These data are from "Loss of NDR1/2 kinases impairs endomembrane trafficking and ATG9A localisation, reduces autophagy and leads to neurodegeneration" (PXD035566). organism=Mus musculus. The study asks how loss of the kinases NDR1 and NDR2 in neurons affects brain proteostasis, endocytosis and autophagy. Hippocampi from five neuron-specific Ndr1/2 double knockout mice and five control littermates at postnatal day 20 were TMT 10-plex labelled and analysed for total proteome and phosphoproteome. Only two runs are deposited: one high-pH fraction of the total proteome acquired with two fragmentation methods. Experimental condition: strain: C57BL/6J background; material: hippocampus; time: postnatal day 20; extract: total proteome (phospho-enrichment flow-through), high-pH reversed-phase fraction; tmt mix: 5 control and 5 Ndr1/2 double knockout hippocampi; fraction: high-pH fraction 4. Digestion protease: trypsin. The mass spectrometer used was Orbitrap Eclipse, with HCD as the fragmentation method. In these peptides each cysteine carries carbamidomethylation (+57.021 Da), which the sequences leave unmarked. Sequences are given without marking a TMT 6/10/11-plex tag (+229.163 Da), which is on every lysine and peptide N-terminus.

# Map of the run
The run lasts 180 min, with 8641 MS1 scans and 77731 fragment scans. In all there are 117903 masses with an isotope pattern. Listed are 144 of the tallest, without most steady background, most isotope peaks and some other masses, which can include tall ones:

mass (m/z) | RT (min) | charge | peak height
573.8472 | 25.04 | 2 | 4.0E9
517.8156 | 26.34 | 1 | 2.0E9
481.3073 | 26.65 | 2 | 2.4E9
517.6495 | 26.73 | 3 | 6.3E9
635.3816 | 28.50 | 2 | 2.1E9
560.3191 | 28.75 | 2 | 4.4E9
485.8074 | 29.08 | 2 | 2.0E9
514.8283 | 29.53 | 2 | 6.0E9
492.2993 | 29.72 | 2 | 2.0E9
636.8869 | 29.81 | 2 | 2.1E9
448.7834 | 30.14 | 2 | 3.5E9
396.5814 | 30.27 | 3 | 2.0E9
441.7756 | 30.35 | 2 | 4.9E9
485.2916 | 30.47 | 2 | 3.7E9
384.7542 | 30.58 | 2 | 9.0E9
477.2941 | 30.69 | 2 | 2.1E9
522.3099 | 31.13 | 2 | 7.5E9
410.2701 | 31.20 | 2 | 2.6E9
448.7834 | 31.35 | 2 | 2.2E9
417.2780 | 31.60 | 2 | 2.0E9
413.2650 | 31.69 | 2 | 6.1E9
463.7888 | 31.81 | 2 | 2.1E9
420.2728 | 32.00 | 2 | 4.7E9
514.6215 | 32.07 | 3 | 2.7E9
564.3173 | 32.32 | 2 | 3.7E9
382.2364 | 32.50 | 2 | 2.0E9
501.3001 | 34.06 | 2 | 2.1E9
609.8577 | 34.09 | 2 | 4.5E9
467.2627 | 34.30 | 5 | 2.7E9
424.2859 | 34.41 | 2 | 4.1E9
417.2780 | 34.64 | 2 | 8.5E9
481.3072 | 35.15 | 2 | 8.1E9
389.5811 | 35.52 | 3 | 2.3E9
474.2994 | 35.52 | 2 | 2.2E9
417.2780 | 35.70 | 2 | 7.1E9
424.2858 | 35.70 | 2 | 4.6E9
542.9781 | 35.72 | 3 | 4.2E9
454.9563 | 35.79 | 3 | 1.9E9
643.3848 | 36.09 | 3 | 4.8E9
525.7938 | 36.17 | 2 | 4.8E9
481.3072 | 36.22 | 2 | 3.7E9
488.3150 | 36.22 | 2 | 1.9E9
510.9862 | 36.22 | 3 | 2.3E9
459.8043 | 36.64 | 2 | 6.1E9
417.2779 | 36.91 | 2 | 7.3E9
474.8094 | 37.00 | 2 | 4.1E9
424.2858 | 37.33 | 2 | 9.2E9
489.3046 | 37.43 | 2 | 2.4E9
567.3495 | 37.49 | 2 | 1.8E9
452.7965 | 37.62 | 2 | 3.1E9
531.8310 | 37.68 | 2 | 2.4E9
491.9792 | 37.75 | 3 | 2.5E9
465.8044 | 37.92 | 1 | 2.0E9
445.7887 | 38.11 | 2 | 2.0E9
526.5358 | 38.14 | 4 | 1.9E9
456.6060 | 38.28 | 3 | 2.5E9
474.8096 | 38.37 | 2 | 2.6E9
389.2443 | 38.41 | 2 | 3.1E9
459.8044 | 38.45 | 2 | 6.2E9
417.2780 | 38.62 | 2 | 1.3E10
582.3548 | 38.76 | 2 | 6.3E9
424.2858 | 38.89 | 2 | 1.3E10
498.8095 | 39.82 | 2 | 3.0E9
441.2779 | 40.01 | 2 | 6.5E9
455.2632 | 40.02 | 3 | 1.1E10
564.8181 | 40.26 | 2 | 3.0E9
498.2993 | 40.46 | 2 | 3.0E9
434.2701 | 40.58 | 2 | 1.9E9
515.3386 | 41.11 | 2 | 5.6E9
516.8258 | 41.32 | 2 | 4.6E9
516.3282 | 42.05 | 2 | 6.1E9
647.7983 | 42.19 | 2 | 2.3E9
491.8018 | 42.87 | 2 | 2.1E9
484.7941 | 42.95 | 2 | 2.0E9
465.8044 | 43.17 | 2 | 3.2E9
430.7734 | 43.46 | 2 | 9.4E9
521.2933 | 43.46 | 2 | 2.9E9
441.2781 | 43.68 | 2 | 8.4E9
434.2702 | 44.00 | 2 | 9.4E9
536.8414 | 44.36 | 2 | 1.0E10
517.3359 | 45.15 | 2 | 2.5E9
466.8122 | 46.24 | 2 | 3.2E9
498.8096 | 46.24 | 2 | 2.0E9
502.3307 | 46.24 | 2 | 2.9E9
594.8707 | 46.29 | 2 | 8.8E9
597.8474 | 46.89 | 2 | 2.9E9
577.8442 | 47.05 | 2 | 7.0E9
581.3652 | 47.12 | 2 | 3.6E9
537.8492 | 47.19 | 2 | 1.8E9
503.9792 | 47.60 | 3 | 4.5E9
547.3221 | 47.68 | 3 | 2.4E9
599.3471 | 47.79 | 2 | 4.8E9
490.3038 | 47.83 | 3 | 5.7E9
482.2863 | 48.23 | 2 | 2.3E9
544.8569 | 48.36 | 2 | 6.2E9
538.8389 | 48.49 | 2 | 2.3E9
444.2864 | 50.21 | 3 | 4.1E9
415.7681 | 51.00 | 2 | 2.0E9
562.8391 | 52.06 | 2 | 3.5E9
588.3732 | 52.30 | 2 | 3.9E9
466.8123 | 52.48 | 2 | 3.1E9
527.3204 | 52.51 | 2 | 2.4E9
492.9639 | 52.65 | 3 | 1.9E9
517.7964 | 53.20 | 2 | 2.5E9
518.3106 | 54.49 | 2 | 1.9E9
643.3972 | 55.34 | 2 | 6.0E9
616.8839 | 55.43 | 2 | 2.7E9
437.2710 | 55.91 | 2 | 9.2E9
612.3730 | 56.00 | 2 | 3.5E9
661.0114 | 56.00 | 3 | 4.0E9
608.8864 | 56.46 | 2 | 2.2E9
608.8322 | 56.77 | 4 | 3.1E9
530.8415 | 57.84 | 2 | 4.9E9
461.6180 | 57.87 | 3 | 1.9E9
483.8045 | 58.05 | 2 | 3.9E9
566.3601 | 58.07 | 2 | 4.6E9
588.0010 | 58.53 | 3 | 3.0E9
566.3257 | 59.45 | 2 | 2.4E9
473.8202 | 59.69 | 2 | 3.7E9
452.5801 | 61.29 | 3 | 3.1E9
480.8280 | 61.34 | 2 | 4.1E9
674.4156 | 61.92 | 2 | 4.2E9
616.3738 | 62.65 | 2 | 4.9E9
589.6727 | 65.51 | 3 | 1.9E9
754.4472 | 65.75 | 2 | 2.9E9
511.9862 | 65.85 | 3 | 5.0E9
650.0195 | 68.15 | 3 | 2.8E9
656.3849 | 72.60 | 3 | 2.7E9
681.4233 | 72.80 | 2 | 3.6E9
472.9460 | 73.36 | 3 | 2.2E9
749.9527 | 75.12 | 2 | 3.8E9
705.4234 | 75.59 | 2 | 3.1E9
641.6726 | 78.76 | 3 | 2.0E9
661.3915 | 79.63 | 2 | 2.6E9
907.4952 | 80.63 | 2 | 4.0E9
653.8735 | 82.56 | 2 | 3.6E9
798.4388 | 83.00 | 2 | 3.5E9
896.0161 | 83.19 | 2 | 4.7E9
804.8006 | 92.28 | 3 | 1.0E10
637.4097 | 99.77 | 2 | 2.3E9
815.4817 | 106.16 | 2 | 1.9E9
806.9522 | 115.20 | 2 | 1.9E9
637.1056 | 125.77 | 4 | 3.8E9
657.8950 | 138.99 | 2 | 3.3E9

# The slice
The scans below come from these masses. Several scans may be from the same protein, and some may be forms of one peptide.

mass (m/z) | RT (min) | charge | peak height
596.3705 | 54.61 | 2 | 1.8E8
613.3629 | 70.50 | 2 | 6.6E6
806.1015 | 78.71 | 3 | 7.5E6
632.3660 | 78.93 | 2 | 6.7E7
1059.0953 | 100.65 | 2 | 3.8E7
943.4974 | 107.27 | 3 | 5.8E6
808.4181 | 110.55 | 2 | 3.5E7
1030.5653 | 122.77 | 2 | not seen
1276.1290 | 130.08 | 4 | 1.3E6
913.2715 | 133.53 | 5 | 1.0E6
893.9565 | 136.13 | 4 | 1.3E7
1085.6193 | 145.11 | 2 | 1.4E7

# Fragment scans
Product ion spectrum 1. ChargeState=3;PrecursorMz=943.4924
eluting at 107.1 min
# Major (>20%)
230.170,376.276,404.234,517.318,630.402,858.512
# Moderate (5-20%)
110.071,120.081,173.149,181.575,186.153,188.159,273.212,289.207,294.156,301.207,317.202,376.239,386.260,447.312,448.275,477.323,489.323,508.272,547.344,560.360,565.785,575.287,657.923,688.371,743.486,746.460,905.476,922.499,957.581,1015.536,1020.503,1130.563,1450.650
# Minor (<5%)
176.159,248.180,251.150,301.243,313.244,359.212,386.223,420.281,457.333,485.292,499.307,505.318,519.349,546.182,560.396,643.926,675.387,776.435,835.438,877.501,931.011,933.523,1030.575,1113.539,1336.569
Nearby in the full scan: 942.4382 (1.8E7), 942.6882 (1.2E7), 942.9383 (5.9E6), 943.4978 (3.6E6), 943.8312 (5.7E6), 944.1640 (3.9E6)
Putative peptide: ESEIFFQPSQGYRPPPFSEK (0.90)
Protein: DmX-like protein 2 (Dmxl2, Q8BPN8)
Explained peaks:
whole tag: 230.17
y1: 376.28
b3: 575.29
immonium F: 120.08
b4: 688.37
b5: 835.44
y6: 933.52
b1: 359.21
y2: 505.32
y7: 1030.58

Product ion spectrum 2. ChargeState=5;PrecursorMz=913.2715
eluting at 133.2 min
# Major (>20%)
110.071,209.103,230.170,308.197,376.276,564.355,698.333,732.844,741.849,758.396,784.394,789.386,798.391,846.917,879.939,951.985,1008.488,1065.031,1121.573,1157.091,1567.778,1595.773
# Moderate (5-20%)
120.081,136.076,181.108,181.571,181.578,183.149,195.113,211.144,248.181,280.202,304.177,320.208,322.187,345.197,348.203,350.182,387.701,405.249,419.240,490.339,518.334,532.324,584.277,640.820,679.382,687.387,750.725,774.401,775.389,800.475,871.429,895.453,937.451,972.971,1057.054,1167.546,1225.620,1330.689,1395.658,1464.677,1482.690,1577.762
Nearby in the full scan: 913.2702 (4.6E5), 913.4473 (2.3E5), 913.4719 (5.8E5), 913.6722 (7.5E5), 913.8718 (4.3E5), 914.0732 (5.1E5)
Putative peptide: DGTRDYTEIDSIPPLPLHALLAADQDTSYRISEDSTK (0.99)
Protein: DmX-like protein 2 (Dmxl2, Q8BPN8)
Explained peaks:
b11²⁺: 741.85
b12²⁺: 798.39
immonium H: 110.07
b10²⁺: 698.33
whole tag: 230.17
b11-H2O²⁺: 732.84
b12-H2O²⁺: 789.39
int IPP: 308.20
y1: 376.28
b12: 1595.77
y11²⁺: 758.40
y3: 564.36
y17²⁺: 1065.03
y18²⁺: 1121.57
y16²⁺: 1008.49
y13²⁺: 879.94
y19²⁺: 1157.09
a12: 1567.78
b15²⁺: 951.99
b13²⁺: 846.92
int HA: 209.10
b10: 1395.66
int PPLPL: 518.33
b11: 1482.69
b8²⁺: 584.28
y6: 895.45
y15²⁺: 972.97
b6: 937.45
b5: 774.40
int PLH: 348.20
int IP-CO: 183.15
int LHA: 322.19
b17²⁺: 1057.05
y20²⁺: 1225.62
int PP: 195.11
int PLHA: 419.24
int PPLP: 405.25
int HA-CO: 181.11
int IP: 211.14
b1: 345.20
b9²⁺: 640.82
y4: 679.38
y13-NH3²⁺: 871.43
y22²⁺: 1330.69
b18³⁺: 750.73
int PLHAL: 532.32
b8: 1167.55
b5²⁺: 387.70
immonium Y: 136.08
b11-H2O: 1464.68
b12-H2O: 1577.76

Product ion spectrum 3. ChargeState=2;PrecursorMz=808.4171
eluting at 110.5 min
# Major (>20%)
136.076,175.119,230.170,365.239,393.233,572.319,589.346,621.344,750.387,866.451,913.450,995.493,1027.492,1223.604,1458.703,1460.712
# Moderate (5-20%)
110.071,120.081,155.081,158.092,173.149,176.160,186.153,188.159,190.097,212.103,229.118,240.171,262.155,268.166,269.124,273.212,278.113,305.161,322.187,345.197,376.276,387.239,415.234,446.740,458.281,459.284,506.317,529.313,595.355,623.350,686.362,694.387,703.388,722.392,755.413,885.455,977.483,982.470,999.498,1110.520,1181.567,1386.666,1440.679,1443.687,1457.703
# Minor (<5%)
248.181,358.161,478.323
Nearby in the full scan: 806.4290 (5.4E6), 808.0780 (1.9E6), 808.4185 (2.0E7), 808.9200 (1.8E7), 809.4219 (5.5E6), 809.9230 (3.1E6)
Putative peptide: YLDEYNPGIFR (0.99)
Protein: DmX-like protein 2 (Dmxl2, Q8BPN8)
Explained peaks:
whole tag: 230.17
b3: 621.34
y8: 995.49
b4: 750.39
b6: 1027.49
b1: 393.23
y1: 175.12
y5: 589.35
a1: 365.24
b5: 913.45
y5-NH3: 572.32
immonium Y: 136.08
y7: 866.45
y10: 1223.60
y2-NH3: 305.16
int PG: 155.08
int PGI: 268.17
y9: 1110.52
b2: 506.32
immonium F: 120.08
b8: 1181.57
y6-NH3: 686.36
a5: 885.46
a4: 722.39
y2: 322.19
y1-NH3: 158.09
a6: 999.50
y6: 703.39
int NP: 212.10
y8-H2O: 977.48
int YN: 278.11
int PGIF: 415.23
int NPG: 269.12
int LD: 229.12
a2: 478.32
int LDE: 358.16

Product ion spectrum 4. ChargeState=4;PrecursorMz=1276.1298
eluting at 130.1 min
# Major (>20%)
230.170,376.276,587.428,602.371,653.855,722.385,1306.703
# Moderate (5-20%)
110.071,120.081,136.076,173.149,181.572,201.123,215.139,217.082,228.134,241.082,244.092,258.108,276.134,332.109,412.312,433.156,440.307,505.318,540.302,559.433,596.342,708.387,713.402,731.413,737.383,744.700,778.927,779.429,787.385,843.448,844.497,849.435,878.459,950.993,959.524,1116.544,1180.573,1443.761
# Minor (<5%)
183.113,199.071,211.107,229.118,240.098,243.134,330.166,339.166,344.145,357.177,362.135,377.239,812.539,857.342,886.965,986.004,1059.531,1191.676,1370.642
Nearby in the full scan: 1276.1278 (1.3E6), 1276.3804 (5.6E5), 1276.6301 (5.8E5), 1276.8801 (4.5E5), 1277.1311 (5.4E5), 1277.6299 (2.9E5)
Putative peptide: KPQSYEDHIESQSEDQYSELFQVQEITTDDIDLEPEK with an M+1 precursor (0.90)
Protein: DmX-like protein 2 (Dmxl2, Q8BPN8)
Explained peaks:
y3: 602.37
whole tag: 230.17
b7²⁺: 653.86
y1: 376.28
b1: 587.43
b8²⁺: 722.39
b7: 1306.70
b10²⁺: 843.45
y4: 731.41
immonium F: 120.08
a1: 559.43
b9²⁺ M+1: 779.43
y2: 505.32
b15²⁺: 1116.54
int ES: 217.08
y6: 959.52
y5: 844.50
int QE: 258.11
immonium H: 110.07
b9²⁺: 778.93
b15³⁺: 744.70
int FQ: 276.13
int SED: 332.11
y4-H2O: 713.40
int QV: 228.13
int TTDD: 433.16
immonium Y: 136.08
int DI-CO: 201.12
b8: 1443.76
b12²⁺: 950.99
b16²⁺: 1180.57
int IT: 215.14
b6²⁺: 596.34
int DQ: 244.09
b16³⁺: 787.39
b6: 1191.68
b11²⁺: 886.97
int IE: 243.13
int DI: 229.12
b3: 812.54
int VQE: 357.18
int IES: 330.17
b13-NH3²⁺: 986.00
int QE-H2O: 240.10
int ES-H2O: 199.07
int VQE-H2O: 339.17
int DDI: 344.15

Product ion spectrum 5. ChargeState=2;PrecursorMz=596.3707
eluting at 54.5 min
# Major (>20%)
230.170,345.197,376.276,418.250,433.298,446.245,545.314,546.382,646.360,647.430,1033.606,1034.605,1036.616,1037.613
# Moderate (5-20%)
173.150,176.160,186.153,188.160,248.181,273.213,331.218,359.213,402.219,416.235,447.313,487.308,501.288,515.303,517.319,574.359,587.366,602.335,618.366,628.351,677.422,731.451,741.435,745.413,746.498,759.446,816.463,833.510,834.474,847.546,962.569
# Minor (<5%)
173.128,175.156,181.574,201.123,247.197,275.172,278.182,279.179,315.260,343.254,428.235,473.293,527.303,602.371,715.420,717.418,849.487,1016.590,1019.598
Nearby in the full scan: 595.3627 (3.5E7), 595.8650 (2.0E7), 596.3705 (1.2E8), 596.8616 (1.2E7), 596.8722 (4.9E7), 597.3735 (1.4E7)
Putative peptide: DTVTIGK (0.99)
Protein: DmX-like protein 2 (Dmxl2, Q8BPN8)
Explained peaks:
whole tag: 230.17
y2: 433.30
b4: 646.36
b2: 446.25
b1: 345.20
y4: 647.43
b3: 545.31
y3: 546.38
y1: 376.28
a2: 418.25
b4-H2O: 628.35
a3: 517.32
y6: 847.55
b5: 759.45
b5-H2O: 741.44
y5: 746.50
b6: 816.46
a4: 618.37
a5: 731.45
p-H2O²⁺: 587.37
b2-H2O: 428.24
b3-H2O: 527.30
int TV-CO: 173.13
int TV: 201.12
Likely co-fragmented peptide: EGVMVAK, charge 2, m/z 596.36; its peaks: b2 416.24, y2 447.31, b3 515.30, y4 677.42, b5 745.41, y6 833.51

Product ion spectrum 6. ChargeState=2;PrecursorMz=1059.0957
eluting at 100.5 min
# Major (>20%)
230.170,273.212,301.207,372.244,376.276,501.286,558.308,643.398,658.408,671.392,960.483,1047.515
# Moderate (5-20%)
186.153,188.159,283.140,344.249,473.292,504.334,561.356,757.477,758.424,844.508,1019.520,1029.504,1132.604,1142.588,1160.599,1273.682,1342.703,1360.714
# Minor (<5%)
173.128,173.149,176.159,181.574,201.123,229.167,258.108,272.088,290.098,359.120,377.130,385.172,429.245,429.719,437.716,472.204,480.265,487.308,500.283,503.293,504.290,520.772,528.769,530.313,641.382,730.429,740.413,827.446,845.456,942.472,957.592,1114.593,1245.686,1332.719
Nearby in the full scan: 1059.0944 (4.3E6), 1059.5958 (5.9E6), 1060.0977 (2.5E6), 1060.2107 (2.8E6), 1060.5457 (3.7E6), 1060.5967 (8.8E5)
Putative peptide: AAEGISSDSLLSVPGQK (0.99)
Protein: DmX-like protein 2 (Dmxl2, Q8BPN8)
Explained peaks:
y4: 658.41
whole tag: 230.17
b4: 558.31
b8: 960.48
b3: 501.29
b1: 301.21
b9: 1047.52
b5: 671.39
b2: 372.24
y1: 376.28
a1: 273.21
a5: 643.40
b10: 1160.60
a3: 473.29
b6: 758.42
a2: 344.25
b12-H2O: 1342.70
b9-H2O: 1029.50
y3: 561.36
a10: 1132.60
b11: 1273.68
b10-H2O: 1142.59
y2: 504.33
y5: 757.48
b12: 1360.71
a9: 1019.52
int PGQ: 283.14
y6: 844.51
int SSD-H2O: 272.09
b7: 845.46
int SSD: 290.10
b8-H2O: 942.47
y2-NH3: 487.31
int IS: 201.12
int AEG: 258.11
b6-H2O: 740.41
b7-H2O: 827.45
a4: 530.31
y4-NH3: 641.38
a12: 1332.72
a11: 1245.69
int IS-CO: 173.13
a6: 730.43
int SSDS: 377.13
y7: 957.59

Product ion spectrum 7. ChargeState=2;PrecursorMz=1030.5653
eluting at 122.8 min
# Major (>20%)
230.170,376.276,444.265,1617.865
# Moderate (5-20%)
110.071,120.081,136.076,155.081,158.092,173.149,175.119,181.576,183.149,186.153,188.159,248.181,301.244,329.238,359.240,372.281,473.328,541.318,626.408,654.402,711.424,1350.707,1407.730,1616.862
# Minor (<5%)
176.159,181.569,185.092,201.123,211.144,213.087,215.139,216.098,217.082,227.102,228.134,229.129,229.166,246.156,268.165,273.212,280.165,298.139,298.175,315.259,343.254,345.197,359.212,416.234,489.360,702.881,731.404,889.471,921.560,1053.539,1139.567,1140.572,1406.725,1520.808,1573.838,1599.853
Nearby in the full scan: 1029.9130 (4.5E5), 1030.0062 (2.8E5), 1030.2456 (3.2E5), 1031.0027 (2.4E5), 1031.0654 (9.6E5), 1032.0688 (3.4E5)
Putative peptide: VDPIGPLSYTGGVSELAR (0.99)
Protein: DmX-like protein 2 (Dmxl2, Q8BPN8)
Explained peaks:
whole tag: 230.17
b2: 444.27
a1: 301.24
y1: 175.12
b1: 329.24
immonium Y: 136.08
y16: 1616.86
y3: 359.24
a4: 626.41
b3: 541.32
b4: 654.40
b5: 711.42
y1-NH3: 158.09
y14: 1406.73
int PIG: 268.17
y11 M+1: 1140.57
y9: 889.47
y2-NH3: 229.13
b7: 921.56
y2: 246.16
y11: 1139.57
int PLS-H2O: 280.17
int PLS: 298.18
y7: 731.40
int TGG: 216.10

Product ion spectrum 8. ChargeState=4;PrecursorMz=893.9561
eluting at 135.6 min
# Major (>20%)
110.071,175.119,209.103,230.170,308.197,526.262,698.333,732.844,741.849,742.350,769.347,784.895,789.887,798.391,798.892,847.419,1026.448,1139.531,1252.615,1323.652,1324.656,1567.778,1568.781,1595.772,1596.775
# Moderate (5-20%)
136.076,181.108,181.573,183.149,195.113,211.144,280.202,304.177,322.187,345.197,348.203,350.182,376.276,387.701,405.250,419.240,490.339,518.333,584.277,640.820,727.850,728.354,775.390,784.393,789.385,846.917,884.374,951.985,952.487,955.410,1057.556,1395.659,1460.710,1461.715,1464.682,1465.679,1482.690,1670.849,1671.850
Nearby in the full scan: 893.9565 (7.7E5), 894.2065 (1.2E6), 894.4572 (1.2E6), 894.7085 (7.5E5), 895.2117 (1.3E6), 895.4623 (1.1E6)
Compared with scan 2, the neutral mass is about 989.53 Da lighter. Shared peaks include that scan's b10, b10²⁺, b11, b11²⁺, b12, b12²⁺, b13²⁺ and b15²⁺.
Putative peptide: DGTRDYTEIDSIPPLPLHALLAADQDTSYR (0.99)
Protein: DmX-like protein 2 (Dmxl2, Q8BPN8)
Explained peaks:
immonium H: 110.07
b11²⁺ M+1: 742.35
b11²⁺: 741.85
b10²⁺: 698.33
b12²⁺ M+1: 798.89
b12²⁺: 798.39
y4: 526.26
int IPP: 308.20
y9: 1026.45
y6: 769.35
y10: 1139.53
b11-H2O²⁺: 732.84
y11: 1252.62
y12 M+1: 1324.66
y12: 1323.65
whole tag: 230.17
b12 M+1: 1596.78
b12-H2O²⁺ M+1: 789.89
a12 M+1: 1568.78
b12: 1595.77
a12: 1567.78
int HA: 209.10
b13²⁺ M+1: 847.42
y1: 175.12
int PPLPL: 518.33
b12-H2O²⁺: 789.39
b8²⁺: 584.28
int IP-CO: 183.15
b10: 1395.66
y8: 955.41
b15²⁺ M+1: 952.49
b11: 1482.69
int PP: 195.11
int PPLP: 405.25
b13²⁺: 846.92
int LHA: 322.19
immonium Y: 136.08
y13 M+1: 1461.72
b15²⁺: 951.99
y7: 884.37
y13: 1460.71
y15 M+1: 1671.85
int IP: 211.14
b11-H2O M+1: 1465.68
int PLH: 348.20
int HA-CO: 181.11
int PLHA: 419.24
b5²⁺: 387.70
b11-H2O: 1464.68
b1: 345.20
b9²⁺: 640.82
y15: 1670.85

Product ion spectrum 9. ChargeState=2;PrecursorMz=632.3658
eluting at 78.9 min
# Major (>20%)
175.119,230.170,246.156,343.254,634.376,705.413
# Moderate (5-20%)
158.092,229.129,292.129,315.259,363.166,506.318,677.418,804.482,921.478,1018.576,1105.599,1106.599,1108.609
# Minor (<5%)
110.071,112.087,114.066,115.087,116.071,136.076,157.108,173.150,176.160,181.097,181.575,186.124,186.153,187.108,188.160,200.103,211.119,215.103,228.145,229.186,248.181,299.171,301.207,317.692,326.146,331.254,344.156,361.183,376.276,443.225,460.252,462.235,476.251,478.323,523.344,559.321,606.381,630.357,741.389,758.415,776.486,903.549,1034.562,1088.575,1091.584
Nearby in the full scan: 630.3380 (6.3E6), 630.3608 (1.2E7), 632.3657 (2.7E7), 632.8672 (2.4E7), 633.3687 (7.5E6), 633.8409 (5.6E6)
Putative peptide: LYQAVVDAR (0.99)
Protein: DmX-like protein 2 (Dmxl2, Q8BPN8)
Explained peaks:
y2: 246.16
whole tag: 230.17
b4: 705.41
b3: 634.38
b1: 343.25
y1: 175.12
b7: 1018.58
b2: 506.32
a1: 315.26
b5: 804.48
y8: 921.48
y2-NH3: 229.13
y1-NH3: 158.09
int YQ: 292.13
int YQA: 363.17
a4: 677.42
a3: 606.38
immonium Y: 136.08
a2: 478.32
y6: 630.36
a5: 776.49
y3-NH3: 344.16
y7: 758.42
b6: 903.55
int VD-CO: 187.11
int YQAV: 462.24
y3: 361.18
int QAV: 299.17
y5: 559.32
immonium R-NH3: 112.09
int QA: 200.10
y7-NH3: 741.39
y4-NH3: 443.23
y2-H2O: 228.15
y4: 460.25
y1-H2O: 157.11
int VD: 215.10

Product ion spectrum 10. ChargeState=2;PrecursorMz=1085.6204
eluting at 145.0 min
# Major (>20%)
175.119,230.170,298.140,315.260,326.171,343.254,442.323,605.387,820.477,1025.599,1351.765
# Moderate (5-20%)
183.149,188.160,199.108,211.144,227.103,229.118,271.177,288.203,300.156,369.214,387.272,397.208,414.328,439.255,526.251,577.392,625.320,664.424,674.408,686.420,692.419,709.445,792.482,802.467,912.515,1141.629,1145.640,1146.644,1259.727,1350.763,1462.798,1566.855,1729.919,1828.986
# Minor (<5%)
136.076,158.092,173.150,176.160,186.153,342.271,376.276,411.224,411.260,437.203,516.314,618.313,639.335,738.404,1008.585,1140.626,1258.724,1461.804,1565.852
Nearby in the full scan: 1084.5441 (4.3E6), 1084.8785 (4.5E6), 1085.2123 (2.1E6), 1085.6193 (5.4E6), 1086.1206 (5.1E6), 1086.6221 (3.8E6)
Putative peptide: LVYSQPLDLPEAVEVIR (0.99)
Protein: DmX-like protein 2 (Dmxl2, Q8BPN8)
Explained peaks:
whole tag: 230.17
b1: 343.25
b2: 442.32
y9: 1025.60
a1: 315.26
int PLD: 326.17
b3: 605.39
y1: 175.12
int PEA: 298.14
b5: 820.48
b4: 692.42
y6: 686.42
y12: 1350.76
y8: 912.52
a2: 414.33
int PE: 227.10
y3: 387.27
int PEAVE: 526.25
b8 M+1: 1146.64
b8: 1145.64
int PEAV: 397.21
a5: 792.48
a3: 577.39
int PEAVEV: 625.32
b4-H2O: 674.41
b5-H2O: 802.47
int PLDL: 439.26
y2-NH3: 271.18
int LD: 229.12
a4: 664.42
b9 M+1: 1259.73
int PL-CO: 183.15
y2: 288.20
y10 M+1: 1141.63
int EAV: 300.16
y13-NH3 M+1: 1462.80
int PE-CO: 199.11
int PL: 211.14
y10: 1140.63
y4: 516.31
b9: 1258.72
immonium Y: 136.08
int LPEA: 411.22
y14: 1565.85
y13-NH3: 1461.80
y1-NH3: 158.09

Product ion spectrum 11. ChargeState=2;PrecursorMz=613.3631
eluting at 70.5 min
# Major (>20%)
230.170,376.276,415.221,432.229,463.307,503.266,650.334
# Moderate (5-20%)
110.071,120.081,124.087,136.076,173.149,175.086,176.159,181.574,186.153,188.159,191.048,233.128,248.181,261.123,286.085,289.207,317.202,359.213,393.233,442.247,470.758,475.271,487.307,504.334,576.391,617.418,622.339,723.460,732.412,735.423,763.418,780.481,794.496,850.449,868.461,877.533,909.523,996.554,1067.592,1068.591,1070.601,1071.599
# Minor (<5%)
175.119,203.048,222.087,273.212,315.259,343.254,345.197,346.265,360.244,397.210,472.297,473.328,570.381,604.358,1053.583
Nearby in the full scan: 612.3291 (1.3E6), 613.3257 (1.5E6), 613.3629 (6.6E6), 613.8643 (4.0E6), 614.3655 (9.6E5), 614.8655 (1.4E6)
Putative peptide: SDAFLSK (0.99)
Protein: DmX-like protein 2 (Dmxl2, Q8BPN8)
Explained peaks:
whole tag: 230.17
b2: 432.23
y1: 376.28
b4: 650.33
b3: 503.27
y2: 463.31
b5: 763.42
a4: 622.34
y5: 794.50
y3: 576.39
y4: 723.46
b1: 317.20
a5: 735.42
b6: 850.45
immonium F: 120.08
y6: 909.52
a1: 289.21
a3: 475.27
p-H2O²⁺: 604.36

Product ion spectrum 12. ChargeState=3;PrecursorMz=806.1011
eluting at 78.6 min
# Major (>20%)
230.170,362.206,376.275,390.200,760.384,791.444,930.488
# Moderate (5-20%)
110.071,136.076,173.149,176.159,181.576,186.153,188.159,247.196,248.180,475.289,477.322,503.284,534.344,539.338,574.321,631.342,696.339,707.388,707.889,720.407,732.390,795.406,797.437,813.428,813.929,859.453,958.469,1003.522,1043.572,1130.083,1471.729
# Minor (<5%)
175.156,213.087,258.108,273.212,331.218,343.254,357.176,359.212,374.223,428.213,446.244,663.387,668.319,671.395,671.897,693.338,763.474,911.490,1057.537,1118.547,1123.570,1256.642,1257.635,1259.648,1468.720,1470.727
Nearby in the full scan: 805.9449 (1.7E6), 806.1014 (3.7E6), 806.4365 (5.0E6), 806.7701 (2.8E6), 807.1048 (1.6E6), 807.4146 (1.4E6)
Putative peptide: CIAGEVAIVRDPDAGEGTK (0.99)
Protein: DmX-like protein 2 (Dmxl2, Q8BPN8)
Explained peaks:
whole tag: 230.17
b1: 390.20
y1: 376.28
b5: 760.38
b7: 930.49
a1: 362.21
y6: 791.44
y8: 1003.52
y3: 534.34
b6: 859.45
b2: 503.28
b11²⁺ M+1: 707.89
b3: 574.32
a2: 475.29
y5: 720.41
b4: 631.34
b11²⁺: 707.39
b13²⁺ M+1: 813.93
b8: 1043.57
b13²⁺: 813.43
a5: 732.39
y2: 477.32
int DP: 213.09
y10-NH3: 1257.64
int AGEV: 357.18
int AGE: 258.11
y10-H2O: 1256.64
y9: 1118.55
y4: 663.39

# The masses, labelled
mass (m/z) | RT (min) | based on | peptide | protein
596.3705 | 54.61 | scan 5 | DTVTIGK | Dmxl2
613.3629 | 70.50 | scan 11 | SDAFLSK | Dmxl2
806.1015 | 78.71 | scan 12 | CIAGEVAIVRDPDAGEGTK | Dmxl2
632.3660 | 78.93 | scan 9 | LYQAVVDAR | Dmxl2
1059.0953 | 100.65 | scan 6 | AAEGISSDSLLSVPGQK | Dmxl2
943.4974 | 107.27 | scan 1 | ESEIFFQPSQGYRPPPFSEK | Dmxl2
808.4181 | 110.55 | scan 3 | YLDEYNPGIFR | Dmxl2
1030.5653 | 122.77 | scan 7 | VDPIGPLSYTGGVSELAR | Dmxl2
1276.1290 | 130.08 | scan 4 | KPQSYEDHIESQSEDQYSELFQVQEITTDDIDLEPEK with an M+1 precursor | Dmxl2
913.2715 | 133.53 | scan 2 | DGTRDYTEIDSIPPLPLHALLAADQDTSYRISEDSTK | Dmxl2
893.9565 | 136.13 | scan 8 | DGTRDYTEIDSIPPLPLHALLAADQDTSYR | Dmxl2
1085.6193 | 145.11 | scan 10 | LVYSQPLDLPEAVEVIR | Dmxl2

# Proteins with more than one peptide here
- Scans 1, 2, 3, 4, 5, 6, 7, 8, 9, 10, 11 and 12: 12 peptides of DmX-like protein 2 (Dmxl2, Q8BPN8). These scans cover residues 526-536, 729-746, 791-799, 873-892, 925-941, 977-993, 1152-1158, 1373-1391 and 1407-1487 of its 3032 residues.